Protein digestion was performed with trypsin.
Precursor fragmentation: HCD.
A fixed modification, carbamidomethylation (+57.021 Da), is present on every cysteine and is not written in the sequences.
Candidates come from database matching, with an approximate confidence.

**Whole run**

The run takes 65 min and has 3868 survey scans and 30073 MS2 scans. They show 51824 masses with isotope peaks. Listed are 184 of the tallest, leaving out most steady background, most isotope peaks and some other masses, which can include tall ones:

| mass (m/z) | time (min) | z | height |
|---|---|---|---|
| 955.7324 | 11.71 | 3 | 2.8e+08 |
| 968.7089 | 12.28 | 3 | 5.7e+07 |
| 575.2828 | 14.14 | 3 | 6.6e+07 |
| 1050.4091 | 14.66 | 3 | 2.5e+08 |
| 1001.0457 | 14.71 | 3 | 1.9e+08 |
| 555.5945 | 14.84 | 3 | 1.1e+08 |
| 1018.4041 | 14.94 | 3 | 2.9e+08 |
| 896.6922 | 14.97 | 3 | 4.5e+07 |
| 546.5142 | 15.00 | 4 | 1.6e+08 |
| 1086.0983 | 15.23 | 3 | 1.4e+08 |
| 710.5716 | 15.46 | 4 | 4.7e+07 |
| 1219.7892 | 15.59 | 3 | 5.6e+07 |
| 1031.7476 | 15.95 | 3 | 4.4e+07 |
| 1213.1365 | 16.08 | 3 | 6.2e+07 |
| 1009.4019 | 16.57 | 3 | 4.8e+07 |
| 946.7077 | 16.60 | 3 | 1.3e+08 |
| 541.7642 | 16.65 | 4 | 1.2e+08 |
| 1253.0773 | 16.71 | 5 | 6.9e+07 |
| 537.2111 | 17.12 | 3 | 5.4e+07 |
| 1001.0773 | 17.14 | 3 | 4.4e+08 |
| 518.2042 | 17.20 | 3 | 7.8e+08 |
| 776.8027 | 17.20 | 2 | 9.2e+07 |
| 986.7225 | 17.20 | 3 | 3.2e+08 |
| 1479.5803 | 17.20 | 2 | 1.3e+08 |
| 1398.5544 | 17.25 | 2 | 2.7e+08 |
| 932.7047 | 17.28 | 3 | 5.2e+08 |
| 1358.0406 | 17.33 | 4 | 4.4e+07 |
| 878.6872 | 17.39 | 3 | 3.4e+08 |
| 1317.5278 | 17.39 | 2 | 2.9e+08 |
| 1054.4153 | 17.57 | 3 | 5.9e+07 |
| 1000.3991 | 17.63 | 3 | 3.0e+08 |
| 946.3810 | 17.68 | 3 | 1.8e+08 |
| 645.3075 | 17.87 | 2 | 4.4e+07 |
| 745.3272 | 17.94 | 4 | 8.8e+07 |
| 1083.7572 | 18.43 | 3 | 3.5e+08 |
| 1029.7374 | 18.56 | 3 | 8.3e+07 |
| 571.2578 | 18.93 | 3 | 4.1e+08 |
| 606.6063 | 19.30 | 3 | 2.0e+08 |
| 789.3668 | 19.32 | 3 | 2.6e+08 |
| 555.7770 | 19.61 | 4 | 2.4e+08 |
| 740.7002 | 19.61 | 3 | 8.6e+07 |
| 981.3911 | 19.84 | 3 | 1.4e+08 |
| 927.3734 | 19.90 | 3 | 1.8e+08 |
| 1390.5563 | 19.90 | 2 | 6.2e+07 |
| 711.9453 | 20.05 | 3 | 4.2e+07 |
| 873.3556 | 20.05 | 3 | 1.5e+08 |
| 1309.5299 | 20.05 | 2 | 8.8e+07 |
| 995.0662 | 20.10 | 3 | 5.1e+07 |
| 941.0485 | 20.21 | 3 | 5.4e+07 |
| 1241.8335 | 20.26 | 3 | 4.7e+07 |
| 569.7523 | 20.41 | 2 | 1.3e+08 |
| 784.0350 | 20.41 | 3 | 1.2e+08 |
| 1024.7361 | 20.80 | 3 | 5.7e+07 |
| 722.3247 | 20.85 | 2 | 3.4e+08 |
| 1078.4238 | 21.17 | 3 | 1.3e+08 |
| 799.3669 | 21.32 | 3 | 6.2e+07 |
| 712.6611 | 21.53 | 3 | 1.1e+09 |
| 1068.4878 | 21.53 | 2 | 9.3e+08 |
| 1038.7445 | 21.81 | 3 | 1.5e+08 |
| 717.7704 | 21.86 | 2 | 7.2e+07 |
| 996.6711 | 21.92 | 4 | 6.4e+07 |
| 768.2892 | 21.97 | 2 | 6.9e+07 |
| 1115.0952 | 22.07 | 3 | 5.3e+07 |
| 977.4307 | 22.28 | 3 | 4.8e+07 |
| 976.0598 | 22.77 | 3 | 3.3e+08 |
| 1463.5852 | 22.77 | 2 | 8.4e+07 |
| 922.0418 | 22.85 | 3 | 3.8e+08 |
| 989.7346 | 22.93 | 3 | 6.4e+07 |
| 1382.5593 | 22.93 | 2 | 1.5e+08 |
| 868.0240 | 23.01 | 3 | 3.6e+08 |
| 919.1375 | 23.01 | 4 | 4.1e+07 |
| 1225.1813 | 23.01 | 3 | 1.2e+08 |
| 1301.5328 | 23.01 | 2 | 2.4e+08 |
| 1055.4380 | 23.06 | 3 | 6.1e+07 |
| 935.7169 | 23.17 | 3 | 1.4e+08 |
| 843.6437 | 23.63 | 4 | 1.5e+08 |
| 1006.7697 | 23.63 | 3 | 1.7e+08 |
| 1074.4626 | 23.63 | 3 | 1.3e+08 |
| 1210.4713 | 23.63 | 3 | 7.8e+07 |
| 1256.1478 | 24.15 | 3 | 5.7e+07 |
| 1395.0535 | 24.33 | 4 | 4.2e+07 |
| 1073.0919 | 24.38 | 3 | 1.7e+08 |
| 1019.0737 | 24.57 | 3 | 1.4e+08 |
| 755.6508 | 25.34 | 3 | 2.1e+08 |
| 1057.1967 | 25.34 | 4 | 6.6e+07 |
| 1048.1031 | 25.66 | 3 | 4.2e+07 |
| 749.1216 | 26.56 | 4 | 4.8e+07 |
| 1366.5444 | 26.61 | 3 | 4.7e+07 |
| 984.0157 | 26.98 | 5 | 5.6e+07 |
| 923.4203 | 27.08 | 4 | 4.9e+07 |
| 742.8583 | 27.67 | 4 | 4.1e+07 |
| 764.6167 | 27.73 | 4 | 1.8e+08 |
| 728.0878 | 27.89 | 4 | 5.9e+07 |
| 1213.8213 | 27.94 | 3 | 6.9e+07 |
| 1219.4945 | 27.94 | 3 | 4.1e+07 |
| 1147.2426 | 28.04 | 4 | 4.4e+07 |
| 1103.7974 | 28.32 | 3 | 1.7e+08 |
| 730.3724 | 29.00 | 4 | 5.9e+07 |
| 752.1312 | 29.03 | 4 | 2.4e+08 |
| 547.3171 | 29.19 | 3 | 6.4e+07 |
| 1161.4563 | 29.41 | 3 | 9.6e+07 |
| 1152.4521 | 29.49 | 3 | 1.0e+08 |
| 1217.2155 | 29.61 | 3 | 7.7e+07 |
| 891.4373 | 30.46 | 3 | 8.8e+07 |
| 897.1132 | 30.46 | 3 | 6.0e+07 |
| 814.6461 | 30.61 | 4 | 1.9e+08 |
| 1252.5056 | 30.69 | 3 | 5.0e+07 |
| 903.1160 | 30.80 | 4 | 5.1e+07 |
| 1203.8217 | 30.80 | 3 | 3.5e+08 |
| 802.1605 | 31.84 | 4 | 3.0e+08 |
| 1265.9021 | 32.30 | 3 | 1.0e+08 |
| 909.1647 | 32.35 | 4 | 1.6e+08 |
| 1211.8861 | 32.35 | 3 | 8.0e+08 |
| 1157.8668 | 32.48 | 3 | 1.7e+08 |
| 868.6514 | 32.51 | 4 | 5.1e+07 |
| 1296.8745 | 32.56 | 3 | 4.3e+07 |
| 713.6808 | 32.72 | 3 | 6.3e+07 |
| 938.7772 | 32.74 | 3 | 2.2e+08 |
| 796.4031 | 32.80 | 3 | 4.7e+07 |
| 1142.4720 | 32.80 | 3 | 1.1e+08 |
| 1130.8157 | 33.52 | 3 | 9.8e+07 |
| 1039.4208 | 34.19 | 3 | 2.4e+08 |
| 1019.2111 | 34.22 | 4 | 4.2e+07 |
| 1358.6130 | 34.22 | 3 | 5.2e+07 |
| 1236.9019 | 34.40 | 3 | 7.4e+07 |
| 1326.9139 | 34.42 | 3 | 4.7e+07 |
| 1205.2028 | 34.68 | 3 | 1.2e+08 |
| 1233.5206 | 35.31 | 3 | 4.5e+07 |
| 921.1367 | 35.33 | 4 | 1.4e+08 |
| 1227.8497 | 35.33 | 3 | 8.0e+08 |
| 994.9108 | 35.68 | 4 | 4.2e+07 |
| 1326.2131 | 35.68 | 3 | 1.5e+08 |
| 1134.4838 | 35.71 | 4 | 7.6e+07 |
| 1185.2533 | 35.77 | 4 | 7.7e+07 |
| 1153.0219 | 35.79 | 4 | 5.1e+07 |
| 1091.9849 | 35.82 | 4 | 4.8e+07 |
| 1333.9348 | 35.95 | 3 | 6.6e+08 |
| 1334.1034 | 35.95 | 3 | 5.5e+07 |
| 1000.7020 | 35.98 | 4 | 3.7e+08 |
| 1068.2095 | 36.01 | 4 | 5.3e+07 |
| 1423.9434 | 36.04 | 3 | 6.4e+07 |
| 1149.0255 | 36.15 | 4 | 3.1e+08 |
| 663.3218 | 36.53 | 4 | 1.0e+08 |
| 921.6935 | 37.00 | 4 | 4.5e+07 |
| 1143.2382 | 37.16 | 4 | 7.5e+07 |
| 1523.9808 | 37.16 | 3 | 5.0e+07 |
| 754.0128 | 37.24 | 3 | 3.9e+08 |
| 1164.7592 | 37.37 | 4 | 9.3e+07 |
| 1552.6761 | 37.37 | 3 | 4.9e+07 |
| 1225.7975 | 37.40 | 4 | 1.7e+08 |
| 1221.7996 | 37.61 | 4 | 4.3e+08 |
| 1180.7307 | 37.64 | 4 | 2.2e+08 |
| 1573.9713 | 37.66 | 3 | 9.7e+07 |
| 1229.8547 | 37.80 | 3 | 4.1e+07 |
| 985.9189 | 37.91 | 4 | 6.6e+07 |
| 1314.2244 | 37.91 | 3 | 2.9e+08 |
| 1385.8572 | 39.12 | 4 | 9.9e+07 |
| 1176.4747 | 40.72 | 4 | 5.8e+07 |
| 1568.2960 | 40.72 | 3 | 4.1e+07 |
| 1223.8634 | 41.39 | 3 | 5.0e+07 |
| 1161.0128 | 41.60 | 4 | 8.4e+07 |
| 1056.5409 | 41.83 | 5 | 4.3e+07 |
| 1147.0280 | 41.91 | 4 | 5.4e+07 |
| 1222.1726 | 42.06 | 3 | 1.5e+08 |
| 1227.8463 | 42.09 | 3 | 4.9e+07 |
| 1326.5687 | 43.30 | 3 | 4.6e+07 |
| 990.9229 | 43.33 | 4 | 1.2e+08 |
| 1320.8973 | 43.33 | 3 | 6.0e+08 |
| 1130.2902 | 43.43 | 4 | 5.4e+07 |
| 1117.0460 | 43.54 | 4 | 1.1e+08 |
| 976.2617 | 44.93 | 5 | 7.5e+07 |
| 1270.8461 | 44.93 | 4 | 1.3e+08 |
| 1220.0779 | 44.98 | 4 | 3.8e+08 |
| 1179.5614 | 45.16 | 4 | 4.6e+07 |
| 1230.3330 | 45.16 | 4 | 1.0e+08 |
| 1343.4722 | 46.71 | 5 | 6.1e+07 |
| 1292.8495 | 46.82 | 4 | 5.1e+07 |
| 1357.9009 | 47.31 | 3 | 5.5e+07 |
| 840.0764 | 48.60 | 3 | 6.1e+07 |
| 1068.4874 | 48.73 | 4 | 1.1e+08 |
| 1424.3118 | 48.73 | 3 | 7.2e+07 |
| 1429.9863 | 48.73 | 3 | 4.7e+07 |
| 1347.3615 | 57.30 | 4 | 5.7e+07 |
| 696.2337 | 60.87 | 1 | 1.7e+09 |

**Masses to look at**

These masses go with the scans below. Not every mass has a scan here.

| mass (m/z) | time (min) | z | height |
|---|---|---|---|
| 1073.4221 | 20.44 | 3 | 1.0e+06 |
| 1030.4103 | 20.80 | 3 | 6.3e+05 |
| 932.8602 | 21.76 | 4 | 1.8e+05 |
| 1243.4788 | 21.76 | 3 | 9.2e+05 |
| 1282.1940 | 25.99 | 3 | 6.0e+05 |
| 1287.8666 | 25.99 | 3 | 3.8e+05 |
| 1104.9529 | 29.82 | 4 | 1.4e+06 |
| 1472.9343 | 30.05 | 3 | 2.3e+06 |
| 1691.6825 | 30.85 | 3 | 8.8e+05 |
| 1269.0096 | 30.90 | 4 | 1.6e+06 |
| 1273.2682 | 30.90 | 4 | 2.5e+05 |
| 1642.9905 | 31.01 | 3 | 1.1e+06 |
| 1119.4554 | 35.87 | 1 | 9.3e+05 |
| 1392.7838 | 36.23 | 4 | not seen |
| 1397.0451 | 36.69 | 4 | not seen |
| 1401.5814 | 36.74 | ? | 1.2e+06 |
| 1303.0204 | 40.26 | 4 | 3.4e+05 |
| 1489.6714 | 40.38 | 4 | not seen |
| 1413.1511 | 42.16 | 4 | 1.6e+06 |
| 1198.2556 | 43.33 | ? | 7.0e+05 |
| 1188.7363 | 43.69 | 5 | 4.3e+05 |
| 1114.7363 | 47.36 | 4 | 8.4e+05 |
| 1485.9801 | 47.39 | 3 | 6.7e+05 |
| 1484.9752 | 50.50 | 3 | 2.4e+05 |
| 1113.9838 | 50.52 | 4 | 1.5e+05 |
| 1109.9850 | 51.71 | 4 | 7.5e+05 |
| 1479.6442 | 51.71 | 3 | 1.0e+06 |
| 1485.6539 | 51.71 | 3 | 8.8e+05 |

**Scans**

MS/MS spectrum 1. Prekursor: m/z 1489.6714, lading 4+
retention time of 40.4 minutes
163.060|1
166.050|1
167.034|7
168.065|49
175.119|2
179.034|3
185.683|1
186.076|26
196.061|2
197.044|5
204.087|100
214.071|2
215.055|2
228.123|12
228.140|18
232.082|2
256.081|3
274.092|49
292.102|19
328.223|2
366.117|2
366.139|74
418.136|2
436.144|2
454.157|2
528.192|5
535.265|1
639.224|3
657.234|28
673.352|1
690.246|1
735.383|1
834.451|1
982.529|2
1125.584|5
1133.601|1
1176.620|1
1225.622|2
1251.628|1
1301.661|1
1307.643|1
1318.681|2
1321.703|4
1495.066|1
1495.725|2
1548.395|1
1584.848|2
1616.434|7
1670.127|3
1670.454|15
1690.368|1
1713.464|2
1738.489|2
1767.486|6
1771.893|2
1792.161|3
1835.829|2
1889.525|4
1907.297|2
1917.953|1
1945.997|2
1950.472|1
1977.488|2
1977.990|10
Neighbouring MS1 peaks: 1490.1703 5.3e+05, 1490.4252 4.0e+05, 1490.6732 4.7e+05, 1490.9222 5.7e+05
Best candidate: IITILEEEM[+15.9949]N[+2204.7724]VSVCGLYTYGKPVPGHVTVSICR
Estimated confidence: 0.90
Next best: none close
Peak annotations: 168.065 ox HexNAc-2H2O, 175.119 y1, 186.076 ox HexNAc-H2O, 204.087 ox HexNAc, 274.092 ox NeuAc-H2O, 292.102 ox NeuAc, 328.223 b3, 366.139 ox HexHexNAc, 528.192 ox Hex2HexNAc, 535.265 y4, 657.234 ox HexHexNAcNeuAc, 735.383 y6, 834.451 y7, 1125.584 y10, 1225.622 y22++, 1301.661 b11, 1321.703 y12, 1548.395 Y5+++, 1977.488 Y1++, 1977.990 Y1++ isotope

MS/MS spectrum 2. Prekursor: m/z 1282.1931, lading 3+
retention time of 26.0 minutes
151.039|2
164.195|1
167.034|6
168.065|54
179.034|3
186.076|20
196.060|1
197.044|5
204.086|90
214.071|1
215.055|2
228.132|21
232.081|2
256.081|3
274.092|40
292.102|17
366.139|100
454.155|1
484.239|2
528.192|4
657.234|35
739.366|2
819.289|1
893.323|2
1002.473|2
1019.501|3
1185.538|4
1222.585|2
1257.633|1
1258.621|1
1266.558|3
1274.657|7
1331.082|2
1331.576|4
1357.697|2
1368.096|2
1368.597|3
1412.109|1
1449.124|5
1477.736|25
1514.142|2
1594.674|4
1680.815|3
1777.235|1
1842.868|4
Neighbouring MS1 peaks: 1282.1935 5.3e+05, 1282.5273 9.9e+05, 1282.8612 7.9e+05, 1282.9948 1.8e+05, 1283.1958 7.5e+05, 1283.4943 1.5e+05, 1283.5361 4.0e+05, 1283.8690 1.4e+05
Best candidate: none found

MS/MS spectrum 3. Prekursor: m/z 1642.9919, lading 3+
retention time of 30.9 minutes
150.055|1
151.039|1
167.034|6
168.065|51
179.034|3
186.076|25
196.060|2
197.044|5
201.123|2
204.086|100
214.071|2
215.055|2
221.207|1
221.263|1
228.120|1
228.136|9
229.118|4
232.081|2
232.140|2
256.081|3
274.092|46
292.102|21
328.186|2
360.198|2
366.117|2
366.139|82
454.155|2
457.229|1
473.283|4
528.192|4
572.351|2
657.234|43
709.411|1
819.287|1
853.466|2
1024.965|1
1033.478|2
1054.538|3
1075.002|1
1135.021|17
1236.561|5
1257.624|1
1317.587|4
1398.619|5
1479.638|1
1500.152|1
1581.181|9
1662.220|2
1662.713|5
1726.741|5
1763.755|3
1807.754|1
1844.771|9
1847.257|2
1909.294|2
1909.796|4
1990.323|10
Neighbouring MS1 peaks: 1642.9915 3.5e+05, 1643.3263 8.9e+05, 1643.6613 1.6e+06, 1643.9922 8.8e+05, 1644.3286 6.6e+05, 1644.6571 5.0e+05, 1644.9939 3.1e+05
Best candidate: DIVEYYNDSNGSHVLQGR, carrying an N-glycan of composition HexNAc5Hex6NeuAc3 (+2861.000 Da) at an undetermined site
Estimated confidence: 0.90
Next best: none close
Peak annotations: 168.065 ox HexNAc-2H2O, 186.076 ox HexNAc-H2O, 201.123 a2, 204.086 ox HexNAc, 229.118 b2, 232.140 y2, 274.092 ox NeuAc-H2O, 292.102 ox NeuAc, 328.186 b3, 360.198 y3, 366.139 ox HexHexNAc, 457.229 b4, 473.283 y4, 528.192 ox Hex2HexNAc, 572.351 y5, 657.234 ox HexHexNAcNeuAc, 709.411 y6, 853.466 y8, 1033.478 Y0++, 1054.538 y10, 1135.021 Y1++, 1236.561 Y2++, 1317.587 Y3++, 1398.619 Y4++, 1479.638 Y5++

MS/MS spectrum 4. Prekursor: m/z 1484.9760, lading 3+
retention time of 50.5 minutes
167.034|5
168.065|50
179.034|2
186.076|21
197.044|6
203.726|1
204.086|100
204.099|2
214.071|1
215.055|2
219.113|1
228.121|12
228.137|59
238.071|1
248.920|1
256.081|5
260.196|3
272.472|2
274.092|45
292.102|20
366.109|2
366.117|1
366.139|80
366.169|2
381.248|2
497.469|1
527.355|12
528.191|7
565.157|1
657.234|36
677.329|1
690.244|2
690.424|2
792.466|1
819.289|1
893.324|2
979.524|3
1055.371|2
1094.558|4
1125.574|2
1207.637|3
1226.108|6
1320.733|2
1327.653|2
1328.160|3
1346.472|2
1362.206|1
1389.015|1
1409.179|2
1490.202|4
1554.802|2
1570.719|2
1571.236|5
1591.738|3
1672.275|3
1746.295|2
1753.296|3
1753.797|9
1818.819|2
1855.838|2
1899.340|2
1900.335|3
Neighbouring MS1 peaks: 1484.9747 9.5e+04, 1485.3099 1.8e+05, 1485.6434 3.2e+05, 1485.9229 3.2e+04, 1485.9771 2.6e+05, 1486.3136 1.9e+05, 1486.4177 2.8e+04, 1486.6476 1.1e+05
Best candidate: AFITN[+2204.7724]FSM[+15.9949]IIDGMTYPGIIK
Estimated confidence: 0.90
Next best: none close
Peak annotations: 168.065 ox HexNAc-2H2O, 186.076 ox HexNAc-H2O, 204.086 ox HexNAc, 219.113 b2, 260.196 y2, 274.092 ox NeuAc-H2O, 292.102 ox NeuAc, 366.139 ox HexHexNAc, 381.248 PGII internal, 527.355 y5, 528.191 ox Hex2HexNAc, 657.234 ox HexHexNAcNeuAc, 677.329 b6-NH3, 690.424 y6, 979.524 y9, 1094.558 y10, 1207.637 y11, 1226.108 Y1++, 1320.733 y12, 1327.653 Y2++, 1328.160 Y2++ isotope, 1554.802 y14, 1570.719 Y5++, 1818.819 b16

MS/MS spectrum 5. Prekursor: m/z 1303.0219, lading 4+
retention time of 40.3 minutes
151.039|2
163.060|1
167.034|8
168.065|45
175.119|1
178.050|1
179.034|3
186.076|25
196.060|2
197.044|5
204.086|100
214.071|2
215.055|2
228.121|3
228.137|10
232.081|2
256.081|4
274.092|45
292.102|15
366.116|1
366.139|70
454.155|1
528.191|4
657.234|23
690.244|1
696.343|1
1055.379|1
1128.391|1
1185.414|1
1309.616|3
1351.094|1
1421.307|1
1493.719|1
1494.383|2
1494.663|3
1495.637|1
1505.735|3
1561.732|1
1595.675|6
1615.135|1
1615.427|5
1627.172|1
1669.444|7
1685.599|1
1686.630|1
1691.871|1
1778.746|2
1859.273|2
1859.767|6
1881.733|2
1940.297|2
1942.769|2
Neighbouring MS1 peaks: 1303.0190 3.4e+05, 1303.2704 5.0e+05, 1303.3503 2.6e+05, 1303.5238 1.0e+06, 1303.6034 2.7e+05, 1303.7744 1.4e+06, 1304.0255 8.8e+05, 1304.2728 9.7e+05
Best candidate: GCSCFSDWQGPGCSVPVPANQSFWTR plus an N-glycan near 2222 Da; its composition is open
Estimated confidence: 0.90
Next best: none close
Peak annotations: 168.065 ox HexNAc-2H2O, 175.119 y1, 186.076 ox HexNAc-H2O, 204.086 ox HexNAc, 274.092 ox NeuAc-H2O, 292.102 ox NeuAc, 366.139 ox HexHexNAc, 528.191 ox Hex2HexNAc, 657.234 ox HexHexNAcNeuAc, 696.343 y5, 1128.391 b9, 1185.414 b10, 1595.675 Y1++, 1685.599 b15, 1859.273 Y4++, 1859.767 Y4++ isotope, 1881.733 b17, 1940.297 Y5++

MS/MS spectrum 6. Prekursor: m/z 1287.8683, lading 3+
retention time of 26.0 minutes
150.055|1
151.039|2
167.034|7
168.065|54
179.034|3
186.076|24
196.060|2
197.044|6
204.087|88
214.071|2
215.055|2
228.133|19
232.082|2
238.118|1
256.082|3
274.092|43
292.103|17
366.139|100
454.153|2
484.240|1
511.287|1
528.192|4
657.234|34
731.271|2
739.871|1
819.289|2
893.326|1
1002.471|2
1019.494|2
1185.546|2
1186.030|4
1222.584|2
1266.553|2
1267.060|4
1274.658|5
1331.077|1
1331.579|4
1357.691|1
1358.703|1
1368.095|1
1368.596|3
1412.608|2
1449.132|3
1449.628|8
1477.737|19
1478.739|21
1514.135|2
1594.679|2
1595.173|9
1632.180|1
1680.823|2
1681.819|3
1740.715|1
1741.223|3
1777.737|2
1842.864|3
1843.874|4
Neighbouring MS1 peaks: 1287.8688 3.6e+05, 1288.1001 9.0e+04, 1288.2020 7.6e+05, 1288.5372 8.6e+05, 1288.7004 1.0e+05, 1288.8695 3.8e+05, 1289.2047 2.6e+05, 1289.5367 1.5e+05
Best candidate: no confident match

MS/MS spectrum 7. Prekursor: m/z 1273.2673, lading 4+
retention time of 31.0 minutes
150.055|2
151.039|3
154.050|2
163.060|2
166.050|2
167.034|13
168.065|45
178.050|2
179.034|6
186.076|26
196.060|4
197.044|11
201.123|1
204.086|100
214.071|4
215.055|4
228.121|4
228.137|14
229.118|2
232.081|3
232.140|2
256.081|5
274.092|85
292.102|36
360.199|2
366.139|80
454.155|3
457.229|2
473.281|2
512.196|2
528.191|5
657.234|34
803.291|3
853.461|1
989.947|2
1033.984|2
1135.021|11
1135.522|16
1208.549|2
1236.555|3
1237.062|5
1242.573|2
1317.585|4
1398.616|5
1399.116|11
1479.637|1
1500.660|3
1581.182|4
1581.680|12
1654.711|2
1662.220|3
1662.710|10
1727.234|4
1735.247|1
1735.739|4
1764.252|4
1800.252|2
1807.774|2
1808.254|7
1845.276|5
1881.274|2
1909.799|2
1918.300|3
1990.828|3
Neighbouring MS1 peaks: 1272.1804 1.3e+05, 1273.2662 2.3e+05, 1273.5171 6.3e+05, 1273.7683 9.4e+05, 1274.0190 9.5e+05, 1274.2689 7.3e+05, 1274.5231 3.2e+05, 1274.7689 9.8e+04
Best candidate: DIVEYYNDSNGSHVLQGR carrying about 3024 Da of N-glycan of unsettled composition
Estimated confidence: 0.90
Next best: none close
Peak annotations: 168.065 ox HexNAc-2H2O, 186.076 ox HexNAc-H2O, 201.123 a2, 204.086 ox HexNAc, 229.118 b2, 232.140 y2, 274.092 ox NeuAc-H2O, 292.102 ox NeuAc, 360.199 y3, 366.139 ox HexHexNAc, 457.229 b4, 473.281 y4, 512.196 ox HexHexNAcFuc, 528.191 ox Hex2HexNAc, 657.234 ox HexHexNAcNeuAc, 853.461 y8, 1135.021 Y1++, 1135.522 Y1++ isotope, 1236.555 Y2++, 1237.062 Y2++ isotope, 1317.585 Y3++, 1398.616 Y4++, 1399.116 Y4++ isotope, 1479.637 Y5++

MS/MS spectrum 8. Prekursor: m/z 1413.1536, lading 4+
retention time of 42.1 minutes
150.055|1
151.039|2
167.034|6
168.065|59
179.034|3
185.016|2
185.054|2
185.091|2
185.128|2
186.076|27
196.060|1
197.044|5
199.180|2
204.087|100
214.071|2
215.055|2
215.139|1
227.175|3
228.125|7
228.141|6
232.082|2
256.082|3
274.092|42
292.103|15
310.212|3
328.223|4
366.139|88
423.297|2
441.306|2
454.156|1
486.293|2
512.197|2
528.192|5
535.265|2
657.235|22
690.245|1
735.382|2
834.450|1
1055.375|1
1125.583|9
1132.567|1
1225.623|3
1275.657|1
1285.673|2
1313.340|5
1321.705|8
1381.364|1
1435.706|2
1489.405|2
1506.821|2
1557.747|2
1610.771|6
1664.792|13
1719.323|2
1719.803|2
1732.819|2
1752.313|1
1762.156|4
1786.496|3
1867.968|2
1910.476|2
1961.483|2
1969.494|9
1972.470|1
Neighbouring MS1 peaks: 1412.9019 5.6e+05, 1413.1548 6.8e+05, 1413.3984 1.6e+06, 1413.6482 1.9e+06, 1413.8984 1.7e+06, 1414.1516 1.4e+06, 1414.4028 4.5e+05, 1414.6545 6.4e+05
Best candidate: IITILEEEMNVSVCGLYTYGKPVPGHVTVSICR with an N-glycan of about 1915 Da, composition not settled
Estimated confidence: 0.90
Next best: none close
Peak annotations: 168.065 ox HexNAc-2H2O, 186.076 ox HexNAc-H2O, 199.180 a2, 204.087 ox HexNAc, 215.139 IT internal, 227.175 b2, 310.212 b3-H2O, 328.223 b3, 366.139 ox HexHexNAc, 423.297 b4-H2O, 441.306 b4, 512.197 ox HexHexNAcFuc, 528.192 ox Hex2HexNAc, 535.265 y4, 735.382 y6, 834.450 y7, 1125.583 y10, 1132.567 y20++, 1225.623 y22++, 1285.673 b11, 1313.340 Y1+++, 1321.705 y12, 1506.821 y14, 1867.968 Y0++, 1969.494 Y1++

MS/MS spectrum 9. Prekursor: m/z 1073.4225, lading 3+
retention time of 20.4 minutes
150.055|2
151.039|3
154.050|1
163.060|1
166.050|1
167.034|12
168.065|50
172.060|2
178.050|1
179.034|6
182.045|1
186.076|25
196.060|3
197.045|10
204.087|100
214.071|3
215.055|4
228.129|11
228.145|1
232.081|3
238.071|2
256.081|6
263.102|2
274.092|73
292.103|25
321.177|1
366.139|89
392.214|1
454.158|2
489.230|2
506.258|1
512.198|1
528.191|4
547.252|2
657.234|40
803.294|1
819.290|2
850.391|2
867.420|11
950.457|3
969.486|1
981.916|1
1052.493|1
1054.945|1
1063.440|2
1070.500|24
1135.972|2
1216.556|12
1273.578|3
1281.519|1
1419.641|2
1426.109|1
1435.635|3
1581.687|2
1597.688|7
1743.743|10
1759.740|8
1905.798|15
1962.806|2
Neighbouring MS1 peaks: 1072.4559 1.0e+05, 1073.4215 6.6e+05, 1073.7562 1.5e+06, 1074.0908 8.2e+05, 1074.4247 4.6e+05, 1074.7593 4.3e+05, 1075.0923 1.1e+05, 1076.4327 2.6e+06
Best candidate: DFVN[+2350.8304]ASSK
Estimated confidence: 0.90
Next best: none close
Peak annotations: 168.065 ox HexNAc-2H2O, 186.076 ox HexNAc-H2O, 204.087 ox HexNAc, 263.102 b2, 274.092 ox NeuAc-H2O, 292.103 ox NeuAc, 321.177 y3, 366.139 ox HexHexNAc, 392.214 y4, 489.230 y5-NH3, 506.258 y5, 512.198 ox HexHexNAcFuc, 528.191 ox Hex2HexNAc, 547.252 b5, 657.234 ox HexHexNAcNeuAc, 867.420 Y0, 1070.500 Y1, 1216.556 Y1+Fuc, 1273.578 Y2, 1419.641 Y2+Fuc, 1435.635 Y3, 1597.688 Y4, 1759.740 Y5

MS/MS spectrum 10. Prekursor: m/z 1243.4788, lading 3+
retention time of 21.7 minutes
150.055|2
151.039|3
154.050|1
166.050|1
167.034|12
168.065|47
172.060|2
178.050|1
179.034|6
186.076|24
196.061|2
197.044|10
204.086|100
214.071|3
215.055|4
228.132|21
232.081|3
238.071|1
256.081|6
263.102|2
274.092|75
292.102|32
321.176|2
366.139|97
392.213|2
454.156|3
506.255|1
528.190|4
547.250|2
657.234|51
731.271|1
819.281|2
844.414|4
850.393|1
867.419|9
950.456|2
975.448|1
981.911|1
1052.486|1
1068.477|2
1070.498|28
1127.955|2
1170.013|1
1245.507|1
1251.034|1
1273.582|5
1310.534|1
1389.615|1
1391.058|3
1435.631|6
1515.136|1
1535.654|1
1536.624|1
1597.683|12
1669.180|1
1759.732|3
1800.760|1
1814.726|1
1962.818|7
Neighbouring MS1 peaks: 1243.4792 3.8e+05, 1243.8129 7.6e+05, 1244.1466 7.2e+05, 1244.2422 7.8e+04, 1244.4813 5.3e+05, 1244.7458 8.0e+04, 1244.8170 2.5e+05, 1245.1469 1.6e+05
Best candidate: DFVN[+2861.0001]ASSK
Estimated confidence: 0.90
Next best: none close
Peak annotations: 168.065 ox HexNAc-2H2O, 186.076 ox HexNAc-H2O, 204.086 ox HexNAc, 263.102 b2, 274.092 ox NeuAc-H2O, 292.102 ox NeuAc, 321.176 y3, 366.139 ox HexHexNAc, 392.213 y4, 506.255 y5, 528.190 ox Hex2HexNAc, 547.250 b5, 657.234 ox HexHexNAcNeuAc, 867.419 Y0, 1070.498 Y1, 1273.582 Y2, 1435.631 Y3, 1597.683 Y4, 1759.732 Y5

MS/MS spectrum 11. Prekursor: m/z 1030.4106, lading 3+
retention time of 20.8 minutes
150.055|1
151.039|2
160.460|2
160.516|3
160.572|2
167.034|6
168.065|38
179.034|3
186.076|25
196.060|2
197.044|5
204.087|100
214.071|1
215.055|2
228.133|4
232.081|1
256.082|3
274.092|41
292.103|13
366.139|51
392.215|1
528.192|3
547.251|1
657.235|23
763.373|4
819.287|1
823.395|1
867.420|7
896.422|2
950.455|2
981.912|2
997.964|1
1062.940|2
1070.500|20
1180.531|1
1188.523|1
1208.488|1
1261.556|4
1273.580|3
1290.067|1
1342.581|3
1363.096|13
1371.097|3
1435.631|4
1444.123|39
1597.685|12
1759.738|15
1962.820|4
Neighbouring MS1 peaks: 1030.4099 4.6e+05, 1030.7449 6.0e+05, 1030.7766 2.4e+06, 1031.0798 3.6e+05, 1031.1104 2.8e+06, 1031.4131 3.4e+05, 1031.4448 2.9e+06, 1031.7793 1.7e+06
Best candidate: DFVNASSK plus an N-glycan near 2222 Da; its composition is open
Estimated confidence: 0.90
Next best: none close
Peak annotations: 168.065 ox HexNAc-2H2O, 186.076 ox HexNAc-H2O, 204.087 ox HexNAc, 274.092 ox NeuAc-H2O, 292.103 ox NeuAc, 366.139 ox HexHexNAc, 392.215 y4, 528.192 ox Hex2HexNAc, 547.251 b5, 657.235 ox HexHexNAcNeuAc, 867.420 Y0, 1070.500 Y1, 1273.580 Y2, 1435.631 Y3, 1597.685 Y4, 1759.738 Y5

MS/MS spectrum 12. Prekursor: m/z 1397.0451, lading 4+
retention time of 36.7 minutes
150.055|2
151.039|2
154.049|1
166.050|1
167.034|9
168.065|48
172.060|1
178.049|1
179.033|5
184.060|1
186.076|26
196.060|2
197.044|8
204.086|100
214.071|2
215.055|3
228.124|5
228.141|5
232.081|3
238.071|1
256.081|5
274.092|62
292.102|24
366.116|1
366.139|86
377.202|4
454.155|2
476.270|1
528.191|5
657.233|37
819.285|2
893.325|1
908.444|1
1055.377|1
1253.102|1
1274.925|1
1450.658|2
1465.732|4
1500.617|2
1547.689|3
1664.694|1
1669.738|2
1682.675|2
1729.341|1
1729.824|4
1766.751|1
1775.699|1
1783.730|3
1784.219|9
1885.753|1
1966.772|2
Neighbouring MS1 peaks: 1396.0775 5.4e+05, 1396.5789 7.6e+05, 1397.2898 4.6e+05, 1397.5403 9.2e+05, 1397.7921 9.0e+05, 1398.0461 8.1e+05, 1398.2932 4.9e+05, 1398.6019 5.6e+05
Best candidate: no reliable match

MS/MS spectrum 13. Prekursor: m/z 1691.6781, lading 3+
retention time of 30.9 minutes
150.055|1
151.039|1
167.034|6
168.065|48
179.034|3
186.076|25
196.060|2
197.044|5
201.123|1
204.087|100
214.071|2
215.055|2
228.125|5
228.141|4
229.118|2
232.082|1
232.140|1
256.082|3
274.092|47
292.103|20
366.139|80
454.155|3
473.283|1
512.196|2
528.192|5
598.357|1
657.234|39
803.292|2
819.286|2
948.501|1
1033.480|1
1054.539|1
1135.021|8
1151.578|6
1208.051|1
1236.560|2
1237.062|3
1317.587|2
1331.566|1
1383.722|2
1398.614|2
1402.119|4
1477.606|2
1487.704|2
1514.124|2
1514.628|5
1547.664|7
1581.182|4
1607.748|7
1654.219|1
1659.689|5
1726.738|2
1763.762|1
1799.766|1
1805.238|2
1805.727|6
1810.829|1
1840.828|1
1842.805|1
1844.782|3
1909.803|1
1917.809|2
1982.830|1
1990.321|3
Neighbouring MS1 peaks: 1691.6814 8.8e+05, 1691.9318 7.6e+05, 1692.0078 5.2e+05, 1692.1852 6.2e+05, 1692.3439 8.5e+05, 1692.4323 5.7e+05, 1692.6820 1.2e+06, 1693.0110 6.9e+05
Best candidate: DIVEYYNDSNGSHVLQGR, carrying an N-glycan of composition HexNAc5Hex6Fuc1NeuAc3 (+3007.058 Da) at an undetermined site
Estimated confidence: 0.90
Next best: none close
Peak annotations: 168.065 ox HexNAc-2H2O, 186.076 ox HexNAc-H2O, 201.123 a2, 204.087 ox HexNAc, 229.118 b2, 232.140 y2, 274.092 ox NeuAc-H2O, 292.103 ox NeuAc, 366.139 ox HexHexNAc, 473.283 y4, 512.196 ox HexHexNAcFuc, 528.192 ox Hex2HexNAc, 657.234 ox HexHexNAcNeuAc, 1033.480 Y0++, 1054.539 y10, 1135.021 Y1++, 1208.051 Y1+Fuc++, 1236.560 Y2++, 1237.062 Y2++ isotope, 1317.587 Y3++, 1398.614 Y4++, 1477.606 b13-NH3

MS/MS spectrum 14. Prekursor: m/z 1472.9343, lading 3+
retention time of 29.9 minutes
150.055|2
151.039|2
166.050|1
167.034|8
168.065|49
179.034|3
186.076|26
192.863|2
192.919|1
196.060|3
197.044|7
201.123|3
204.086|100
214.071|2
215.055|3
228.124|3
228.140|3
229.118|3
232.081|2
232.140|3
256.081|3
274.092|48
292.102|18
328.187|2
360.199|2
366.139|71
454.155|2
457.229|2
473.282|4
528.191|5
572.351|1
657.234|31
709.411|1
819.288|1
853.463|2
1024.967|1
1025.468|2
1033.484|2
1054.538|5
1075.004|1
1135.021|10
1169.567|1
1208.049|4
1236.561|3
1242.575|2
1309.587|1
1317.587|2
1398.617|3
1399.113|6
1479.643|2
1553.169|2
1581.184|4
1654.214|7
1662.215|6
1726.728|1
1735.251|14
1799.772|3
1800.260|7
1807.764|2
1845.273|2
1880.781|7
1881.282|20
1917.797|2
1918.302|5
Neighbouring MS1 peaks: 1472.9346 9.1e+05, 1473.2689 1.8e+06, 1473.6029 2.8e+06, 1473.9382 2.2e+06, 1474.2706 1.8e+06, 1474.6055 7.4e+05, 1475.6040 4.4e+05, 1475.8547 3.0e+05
Best candidate: DIVEYYNDSNGSHVLQGR with an N-glycan of composition HexNAc4Hex5Fuc1NeuAc2 (+2350.830 Da) (unlocalised)
Estimated confidence: 0.90
Next best: none close
Peak annotations: 168.065 ox HexNAc-2H2O, 186.076 ox HexNAc-H2O, 201.123 a2, 204.086 ox HexNAc, 229.118 b2, 232.140 y2, 274.092 ox NeuAc-H2O, 292.102 ox NeuAc, 328.187 b3, 360.199 y3, 366.139 ox HexHexNAc, 457.229 b4, 473.282 y4, 528.191 ox Hex2HexNAc, 572.351 y5, 657.234 ox HexHexNAcNeuAc, 709.411 y6, 853.463 y8, 1033.484 Y0++, 1054.538 y10, 1135.021 Y1++, 1169.567 y11, 1208.049 Y1+Fuc++, 1236.561 Y2++, 1309.587 Y2+Fuc++, 1317.587 Y3++, 1398.617 Y4++, 1399.113 Y4++ isotope, 1479.643 Y5++

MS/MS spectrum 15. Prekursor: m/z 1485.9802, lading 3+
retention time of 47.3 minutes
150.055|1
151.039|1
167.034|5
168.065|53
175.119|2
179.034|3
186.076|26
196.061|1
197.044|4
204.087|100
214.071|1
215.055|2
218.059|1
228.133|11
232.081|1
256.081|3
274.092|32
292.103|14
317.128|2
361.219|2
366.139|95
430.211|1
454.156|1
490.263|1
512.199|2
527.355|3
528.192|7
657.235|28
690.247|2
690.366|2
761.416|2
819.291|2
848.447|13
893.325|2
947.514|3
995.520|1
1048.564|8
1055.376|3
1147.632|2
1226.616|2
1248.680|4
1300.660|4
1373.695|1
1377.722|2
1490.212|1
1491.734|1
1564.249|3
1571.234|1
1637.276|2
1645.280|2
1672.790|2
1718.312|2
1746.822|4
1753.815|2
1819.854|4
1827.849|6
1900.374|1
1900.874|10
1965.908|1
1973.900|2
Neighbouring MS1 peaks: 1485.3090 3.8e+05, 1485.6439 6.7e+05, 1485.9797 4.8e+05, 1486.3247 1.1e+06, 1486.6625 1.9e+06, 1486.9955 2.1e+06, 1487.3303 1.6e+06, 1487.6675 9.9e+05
Best candidate: no peptide assigned

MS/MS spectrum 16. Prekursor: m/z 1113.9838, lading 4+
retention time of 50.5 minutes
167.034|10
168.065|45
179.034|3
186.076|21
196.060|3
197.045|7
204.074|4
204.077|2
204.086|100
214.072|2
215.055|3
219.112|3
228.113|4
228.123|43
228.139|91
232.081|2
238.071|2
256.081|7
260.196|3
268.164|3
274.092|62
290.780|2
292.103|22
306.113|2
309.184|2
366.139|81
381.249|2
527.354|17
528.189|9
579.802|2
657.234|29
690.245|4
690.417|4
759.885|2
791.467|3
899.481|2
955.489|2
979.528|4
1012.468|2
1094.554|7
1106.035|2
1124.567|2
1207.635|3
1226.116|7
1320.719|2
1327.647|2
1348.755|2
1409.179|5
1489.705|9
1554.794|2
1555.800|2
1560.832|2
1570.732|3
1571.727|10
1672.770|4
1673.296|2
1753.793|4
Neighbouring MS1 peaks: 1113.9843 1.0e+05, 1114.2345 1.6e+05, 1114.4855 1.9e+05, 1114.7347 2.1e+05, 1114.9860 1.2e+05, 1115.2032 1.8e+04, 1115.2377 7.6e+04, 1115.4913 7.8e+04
Best candidate: AFITN[+2204.7724]FSM[+15.9949]IIDGMTYPGIIK
Estimated confidence: 0.90
Next best: none close
Peak annotations: 168.065 ox HexNAc-2H2O, 186.076 ox HexNAc-H2O, 204.086 ox HexNAc, 219.112 b2, 260.196 y2, 268.164 PGI internal, 274.092 ox NeuAc-H2O, 292.103 ox NeuAc, 366.139 ox HexHexNAc, 381.249 PGII internal, 527.354 y5, 528.189 ox Hex2HexNAc, 657.234 ox HexHexNAcNeuAc, 690.417 y6, 791.467 y7, 979.528 y9, 1094.554 y10, 1124.567 Y0++, 1207.635 y11, 1226.116 Y1++, 1320.719 y12, 1327.647 Y2++, 1489.705 Y4++, 1554.794 y14, 1555.800 y14 isotope, 1570.732 Y5++

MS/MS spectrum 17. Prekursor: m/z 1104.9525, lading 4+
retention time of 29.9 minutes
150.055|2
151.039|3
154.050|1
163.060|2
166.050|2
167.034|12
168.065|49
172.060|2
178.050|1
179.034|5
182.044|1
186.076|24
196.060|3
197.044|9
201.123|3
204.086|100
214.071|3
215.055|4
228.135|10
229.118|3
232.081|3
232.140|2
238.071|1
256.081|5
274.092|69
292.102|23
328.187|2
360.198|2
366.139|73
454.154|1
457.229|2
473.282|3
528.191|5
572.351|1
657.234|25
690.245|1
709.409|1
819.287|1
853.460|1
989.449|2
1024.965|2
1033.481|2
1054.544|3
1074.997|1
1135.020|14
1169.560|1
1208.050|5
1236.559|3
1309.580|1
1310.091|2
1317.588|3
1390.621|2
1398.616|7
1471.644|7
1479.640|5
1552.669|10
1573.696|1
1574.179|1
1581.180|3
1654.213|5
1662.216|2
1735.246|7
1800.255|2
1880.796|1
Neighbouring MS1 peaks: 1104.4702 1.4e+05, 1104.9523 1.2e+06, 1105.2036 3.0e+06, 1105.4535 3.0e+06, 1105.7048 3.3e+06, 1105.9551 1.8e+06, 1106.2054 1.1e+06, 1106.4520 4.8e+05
Best candidate: DIVEYYNDSNGSHVLQGR with an N-glycan of composition HexNAc4Hex5Fuc1NeuAc2 (+2350.830 Da) (unlocalised)
Estimated confidence: 0.90
Next best: none close
Peak annotations: 168.065 ox HexNAc-2H2O, 186.076 ox HexNAc-H2O, 201.123 a2, 204.086 ox HexNAc, 229.118 b2, 232.140 y2, 274.092 ox NeuAc-H2O, 292.102 ox NeuAc, 328.187 b3, 360.198 y3, 366.139 ox HexHexNAc, 457.229 b4, 473.282 y4, 528.191 ox Hex2HexNAc, 572.351 y5, 657.234 ox HexHexNAcNeuAc, 709.409 y6, 853.460 y8, 1033.481 Y0++, 1054.544 y10, 1135.020 Y1++, 1169.560 y11, 1208.050 Y1+Fuc++, 1236.559 Y2++, 1309.580 Y2+Fuc++, 1310.091 Y2+Fuc++ isotope, 1317.588 Y3++, 1398.616 Y4++, 1479.640 Y5++

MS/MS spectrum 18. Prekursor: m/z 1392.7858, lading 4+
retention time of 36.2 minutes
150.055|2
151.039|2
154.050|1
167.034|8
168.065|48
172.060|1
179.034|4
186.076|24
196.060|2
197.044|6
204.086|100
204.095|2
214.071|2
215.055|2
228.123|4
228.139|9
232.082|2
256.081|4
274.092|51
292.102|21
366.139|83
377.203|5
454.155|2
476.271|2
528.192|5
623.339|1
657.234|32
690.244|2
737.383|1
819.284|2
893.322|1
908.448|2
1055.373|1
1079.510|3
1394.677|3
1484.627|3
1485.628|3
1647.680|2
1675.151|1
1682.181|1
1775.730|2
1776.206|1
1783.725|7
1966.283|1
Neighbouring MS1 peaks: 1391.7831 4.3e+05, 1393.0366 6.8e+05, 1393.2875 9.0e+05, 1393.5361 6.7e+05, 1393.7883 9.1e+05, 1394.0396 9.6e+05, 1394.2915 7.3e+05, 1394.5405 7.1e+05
Best candidate: YFYN[+2204.7724]GTSM[+15.9949]ACETFQYGGCMGNGNNFVTEK
Estimated confidence: 0.90
Next best: none close
Peak annotations: 168.065 ox HexNAc-2H2O, 186.076 ox HexNAc-H2O, 204.086 ox HexNAc, 274.092 ox NeuAc-H2O, 292.102 ox NeuAc, 366.139 ox HexHexNAc, 377.203 y3, 476.271 y4, 528.192 ox Hex2HexNAc, 623.339 y5, 657.234 ox HexHexNAcNeuAc, 737.383 y6, 908.448 y8, 1079.510 y10, 1484.627 y14, 1485.628 y14 isotope, 1647.680 y15, 1682.181 Y0++, 1775.730 y16, 1783.725 Y1++, 1966.283 Y3++

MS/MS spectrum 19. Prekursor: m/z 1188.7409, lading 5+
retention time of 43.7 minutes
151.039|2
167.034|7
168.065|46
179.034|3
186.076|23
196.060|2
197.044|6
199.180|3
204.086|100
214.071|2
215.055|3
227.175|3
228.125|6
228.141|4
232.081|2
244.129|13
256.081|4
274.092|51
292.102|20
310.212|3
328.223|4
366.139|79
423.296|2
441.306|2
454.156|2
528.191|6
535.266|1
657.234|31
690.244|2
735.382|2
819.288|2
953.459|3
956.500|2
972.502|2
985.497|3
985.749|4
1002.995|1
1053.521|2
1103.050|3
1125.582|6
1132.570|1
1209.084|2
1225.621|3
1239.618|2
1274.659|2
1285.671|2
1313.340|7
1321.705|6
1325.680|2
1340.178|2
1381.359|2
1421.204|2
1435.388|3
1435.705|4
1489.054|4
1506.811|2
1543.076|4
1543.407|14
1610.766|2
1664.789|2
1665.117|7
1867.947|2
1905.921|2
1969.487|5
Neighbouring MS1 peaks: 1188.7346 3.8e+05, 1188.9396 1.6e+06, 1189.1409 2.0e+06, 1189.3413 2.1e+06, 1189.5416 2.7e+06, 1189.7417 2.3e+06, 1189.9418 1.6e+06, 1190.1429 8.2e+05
Best candidate: IITILEEEMN[+2204.7724]VSVCGLYTYGKPVPGHVTVSICR
Estimated confidence: 0.90
Next best: none close
Peak annotations: 168.065 ox HexNAc-2H2O, 186.076 ox HexNAc-H2O, 199.180 a2, 204.086 ox HexNAc, 227.175 b2, 274.092 ox NeuAc-H2O, 292.102 ox NeuAc, 310.212 b3-H2O, 328.223 b3, 366.139 ox HexHexNAc, 423.296 b4-H2O, 441.306 b4, 528.191 ox Hex2HexNAc, 535.266 y4, 657.234 ox HexHexNAcNeuAc, 735.382 y6, 1125.582 y10, 1132.570 y20++, 1225.621 y22++, 1285.671 b11, 1313.340 Y1+++, 1321.705 y12, 1489.054 Y4+++, 1506.811 y14, 1543.076 Y5+++, 1543.407 Y5+++ isotope, 1867.947 Y0++, 1969.487 Y1++

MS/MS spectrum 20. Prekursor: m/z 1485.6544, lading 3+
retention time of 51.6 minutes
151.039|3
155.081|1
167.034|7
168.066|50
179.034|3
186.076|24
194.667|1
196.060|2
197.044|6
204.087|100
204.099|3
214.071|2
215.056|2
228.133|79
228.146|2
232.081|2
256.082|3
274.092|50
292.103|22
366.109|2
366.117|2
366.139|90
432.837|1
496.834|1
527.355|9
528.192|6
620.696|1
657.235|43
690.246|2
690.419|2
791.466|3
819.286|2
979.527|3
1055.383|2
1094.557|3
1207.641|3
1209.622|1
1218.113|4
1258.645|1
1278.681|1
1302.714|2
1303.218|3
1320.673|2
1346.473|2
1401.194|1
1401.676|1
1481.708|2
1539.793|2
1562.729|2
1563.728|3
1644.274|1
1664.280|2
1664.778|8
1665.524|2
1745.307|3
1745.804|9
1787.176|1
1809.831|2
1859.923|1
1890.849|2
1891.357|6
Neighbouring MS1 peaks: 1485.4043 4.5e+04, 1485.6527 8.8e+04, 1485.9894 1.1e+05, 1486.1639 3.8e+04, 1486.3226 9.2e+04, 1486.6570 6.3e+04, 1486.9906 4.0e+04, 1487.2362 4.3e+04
Best candidate: AFITNFSMIIDGMTYPGIIK carrying about 2223 Da of N-glycan of unsettled composition
Estimated confidence: 0.90
Next best: none close
Peak annotations: 155.081 PG internal, 168.066 ox HexNAc-2H2O, 186.076 ox HexNAc-H2O, 204.087 ox HexNAc, 366.139 ox HexHexNAc, 527.355 y5, 528.192 ox Hex2HexNAc, 690.419 y6, 791.466 y7, 979.527 y9, 1094.557 y10, 1207.641 y11, 1218.113 Y1++, 1302.714 y12-H2O, 1481.708 Y4++, 1562.729 Y5++

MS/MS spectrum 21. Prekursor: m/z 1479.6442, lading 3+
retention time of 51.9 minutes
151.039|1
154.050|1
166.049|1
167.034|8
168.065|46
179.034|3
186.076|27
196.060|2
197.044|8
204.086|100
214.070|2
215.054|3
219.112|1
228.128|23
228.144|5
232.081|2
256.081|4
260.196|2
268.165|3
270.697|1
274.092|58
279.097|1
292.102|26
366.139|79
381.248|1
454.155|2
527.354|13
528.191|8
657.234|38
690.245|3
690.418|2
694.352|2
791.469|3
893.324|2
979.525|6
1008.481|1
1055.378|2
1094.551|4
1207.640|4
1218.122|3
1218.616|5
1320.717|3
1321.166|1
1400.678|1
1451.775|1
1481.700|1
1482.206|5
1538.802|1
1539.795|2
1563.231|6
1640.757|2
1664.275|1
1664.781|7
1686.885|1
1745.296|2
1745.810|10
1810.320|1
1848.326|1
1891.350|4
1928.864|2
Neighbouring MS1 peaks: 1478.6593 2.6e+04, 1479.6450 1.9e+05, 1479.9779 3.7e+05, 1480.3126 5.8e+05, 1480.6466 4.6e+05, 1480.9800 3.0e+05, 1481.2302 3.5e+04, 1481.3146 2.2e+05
Best candidate: AFITN[+2204.7724]FSMIIDGMTYPGIIK
Estimated confidence: 0.90
Next best: none close
Peak annotations: 168.065 ox HexNAc-2H2O, 186.076 ox HexNAc-H2O, 204.086 ox HexNAc, 219.112 b2, 260.196 y2, 268.165 PGI internal, 274.092 ox NeuAc-H2O, 292.102 ox NeuAc, 366.139 ox HexHexNAc, 381.248 PGII internal, 527.354 y5, 528.191 ox Hex2HexNAc, 657.234 ox HexHexNAcNeuAc, 690.418 y6, 694.352 b6, 791.469 y7, 979.525 y9, 1008.481 b9-NH3, 1094.551 y10, 1207.640 y11, 1218.122 Y1++, 1218.616 Y1++ isotope, 1320.717 y12, 1400.678 Y3++, 1451.775 y13, 1481.700 Y4++, 1538.802 y14, 1539.795 y14 isotope

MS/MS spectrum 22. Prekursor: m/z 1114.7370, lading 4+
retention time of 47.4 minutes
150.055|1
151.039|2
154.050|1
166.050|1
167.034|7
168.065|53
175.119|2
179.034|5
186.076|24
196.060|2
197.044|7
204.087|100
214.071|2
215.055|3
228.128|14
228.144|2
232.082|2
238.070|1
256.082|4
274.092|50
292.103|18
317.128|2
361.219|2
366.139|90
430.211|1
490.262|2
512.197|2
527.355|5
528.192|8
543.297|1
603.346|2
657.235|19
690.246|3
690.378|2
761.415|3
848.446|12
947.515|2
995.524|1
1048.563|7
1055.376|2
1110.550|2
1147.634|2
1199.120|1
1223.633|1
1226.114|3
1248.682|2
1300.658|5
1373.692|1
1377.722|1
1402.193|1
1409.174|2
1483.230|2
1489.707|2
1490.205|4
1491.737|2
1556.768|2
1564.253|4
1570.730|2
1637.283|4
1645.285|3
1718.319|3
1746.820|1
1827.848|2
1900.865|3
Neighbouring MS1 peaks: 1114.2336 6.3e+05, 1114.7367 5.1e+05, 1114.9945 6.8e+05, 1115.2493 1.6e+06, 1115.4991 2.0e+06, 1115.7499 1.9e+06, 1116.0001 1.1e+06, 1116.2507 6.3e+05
Best candidate: AFITNFSMIIDGM[+15.9949]TYPGIIK plus an N-glycan near 2206 Da; its composition is open, taking the precursor as the M+2 isotope peak
Estimated confidence: 0.90
Next best: none close
Peak annotations: 168.065 ox HexNAc-2H2O, 186.076 ox HexNAc-H2O, 204.087 ox HexNAc, 274.092 ox NeuAc-H2O, 292.103 ox NeuAc, 366.139 ox HexHexNAc, 512.197 ox HexHexNAcFuc, 527.355 y5, 528.192 ox Hex2HexNAc, 657.235 ox HexHexNAcNeuAc, 995.524 y9, 1110.550 y10, 1223.633 y11, 1226.114 Y1++, 1489.707 Y4++, 1490.205 Y4++ isotope, 1570.730 Y5++

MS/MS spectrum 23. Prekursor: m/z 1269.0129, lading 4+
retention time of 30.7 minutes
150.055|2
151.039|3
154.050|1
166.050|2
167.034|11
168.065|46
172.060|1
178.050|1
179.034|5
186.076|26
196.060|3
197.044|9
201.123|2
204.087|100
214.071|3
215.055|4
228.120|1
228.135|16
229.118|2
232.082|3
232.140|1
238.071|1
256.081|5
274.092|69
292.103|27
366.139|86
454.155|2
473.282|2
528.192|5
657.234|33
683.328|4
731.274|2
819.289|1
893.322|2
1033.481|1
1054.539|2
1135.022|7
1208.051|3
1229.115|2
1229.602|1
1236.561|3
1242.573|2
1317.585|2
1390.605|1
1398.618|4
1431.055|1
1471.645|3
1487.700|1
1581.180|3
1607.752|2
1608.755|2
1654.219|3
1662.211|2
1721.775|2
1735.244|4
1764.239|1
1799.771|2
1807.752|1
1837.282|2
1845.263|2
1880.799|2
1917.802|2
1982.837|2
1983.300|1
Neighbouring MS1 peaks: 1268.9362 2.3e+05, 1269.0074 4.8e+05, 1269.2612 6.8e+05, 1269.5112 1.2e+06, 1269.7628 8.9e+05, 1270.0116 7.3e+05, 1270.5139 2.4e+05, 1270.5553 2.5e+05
Best candidate: DIVEYYNDSNGSHVLQGR with an N-glycan of composition HexNAc5Hex6Fuc1NeuAc3 (+3007.058 Da); the site is not settled
Estimated confidence: 0.90
Next best: none close
Peak annotations: 168.065 ox HexNAc-2H2O, 186.076 ox HexNAc-H2O, 201.123 a2, 204.087 ox HexNAc, 229.118 b2, 232.140 y2, 274.092 ox NeuAc-H2O, 292.103 ox NeuAc, 366.139 ox HexHexNAc, 473.282 y4, 528.192 ox Hex2HexNAc, 657.234 ox HexHexNAcNeuAc, 1033.481 Y0++, 1054.539 y10, 1135.022 Y1++, 1208.051 Y1+Fuc++, 1236.561 Y2++, 1317.585 Y3++, 1398.618 Y4++, 1721.775 y15-NH3

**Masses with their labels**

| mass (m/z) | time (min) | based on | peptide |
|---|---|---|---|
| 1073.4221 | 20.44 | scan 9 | DFVN[+2350.8304]ASSK |
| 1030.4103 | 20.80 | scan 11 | DFVNASSK plus an N-glycan near 2222 Da; its composition is open |
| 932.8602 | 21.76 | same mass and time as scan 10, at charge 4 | DFVN[+2861.0001]ASSK |
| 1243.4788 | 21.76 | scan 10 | DFVN[+2861.0001]ASSK |
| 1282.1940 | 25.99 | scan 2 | unassigned |
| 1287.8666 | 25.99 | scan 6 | unassigned |
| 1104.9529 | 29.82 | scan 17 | DIVEYYNDSNGSHVLQGR with an N-glycan of composition HexNAc4Hex5Fuc1NeuAc2 (+2350.830 Da); the site is not settled |
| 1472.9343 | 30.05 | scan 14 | DIVEYYNDSNGSHVLQGR plus an N-glycan of composition HexNAc4Hex5Fuc1NeuAc2 (+2350.830 Da), site not determined |
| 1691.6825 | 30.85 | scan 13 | DIVEYYNDSNGSHVLQGR + an N-glycan of composition HexNAc5Hex6Fuc1NeuAc3 (+3007.058 Da) (site open) |
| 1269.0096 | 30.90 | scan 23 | DIVEYYNDSNGSHVLQGR plus an N-glycan of composition HexNAc5Hex6Fuc1NeuAc3 (+3007.058 Da), site not determined |
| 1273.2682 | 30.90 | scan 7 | DIVEYYNDSNGSHVLQGR, glycosylated (about 3024 Da of glycan, composition uncertain) |
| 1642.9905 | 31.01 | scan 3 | DIVEYYNDSNGSHVLQGR + an N-glycan of composition HexNAc5Hex6NeuAc3 (+2861.000 Da) (site open) |
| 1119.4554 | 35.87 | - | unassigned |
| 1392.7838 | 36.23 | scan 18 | YFYN[+2204.7724]GTSM[+15.9949]ACETFQYGGCMGNGNNFVTEK |
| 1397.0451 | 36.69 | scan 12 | unassigned |
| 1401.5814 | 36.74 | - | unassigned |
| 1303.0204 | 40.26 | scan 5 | GCSCFSDWQGPGCSVPVPANQSFWTR with an N-glycan of about 2222 Da, composition not settled |
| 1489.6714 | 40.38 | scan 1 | IITILEEEM[+15.9949]N[+2204.7724]VSVCGLYTYGKPVPGHVTVSICR |
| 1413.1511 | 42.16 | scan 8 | IITILEEEMNVSVCGLYTYGKPVPGHVTVSICR carrying about 1915 Da of N-glycan of unsettled composition |
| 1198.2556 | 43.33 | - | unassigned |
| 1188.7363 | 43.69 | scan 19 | IITILEEEMN[+2204.7724]VSVCGLYTYGKPVPGHVTVSICR |
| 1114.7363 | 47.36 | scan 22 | AFITNFSMIIDGM[+15.9949]TYPGIIK carrying about 2206 Da of N-glycan of unsettled composition, taking the precursor as the M+2 isotope peak |
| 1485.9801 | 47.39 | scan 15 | unassigned |
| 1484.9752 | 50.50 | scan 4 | AFITN[+2204.7724]FSM[+15.9949]IIDGMTYPGIIK |
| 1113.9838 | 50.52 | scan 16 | AFITN[+2204.7724]FSM[+15.9949]IIDGMTYPGIIK |
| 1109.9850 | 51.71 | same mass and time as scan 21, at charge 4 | AFITN[+2204.7724]FSMIIDGMTYPGIIK |
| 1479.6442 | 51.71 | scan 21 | AFITN[+2204.7724]FSMIIDGMTYPGIIK |
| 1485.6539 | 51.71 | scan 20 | AFITNFSMIIDGMTYPGIIK plus an N-glycan near 2223 Da; its composition is open |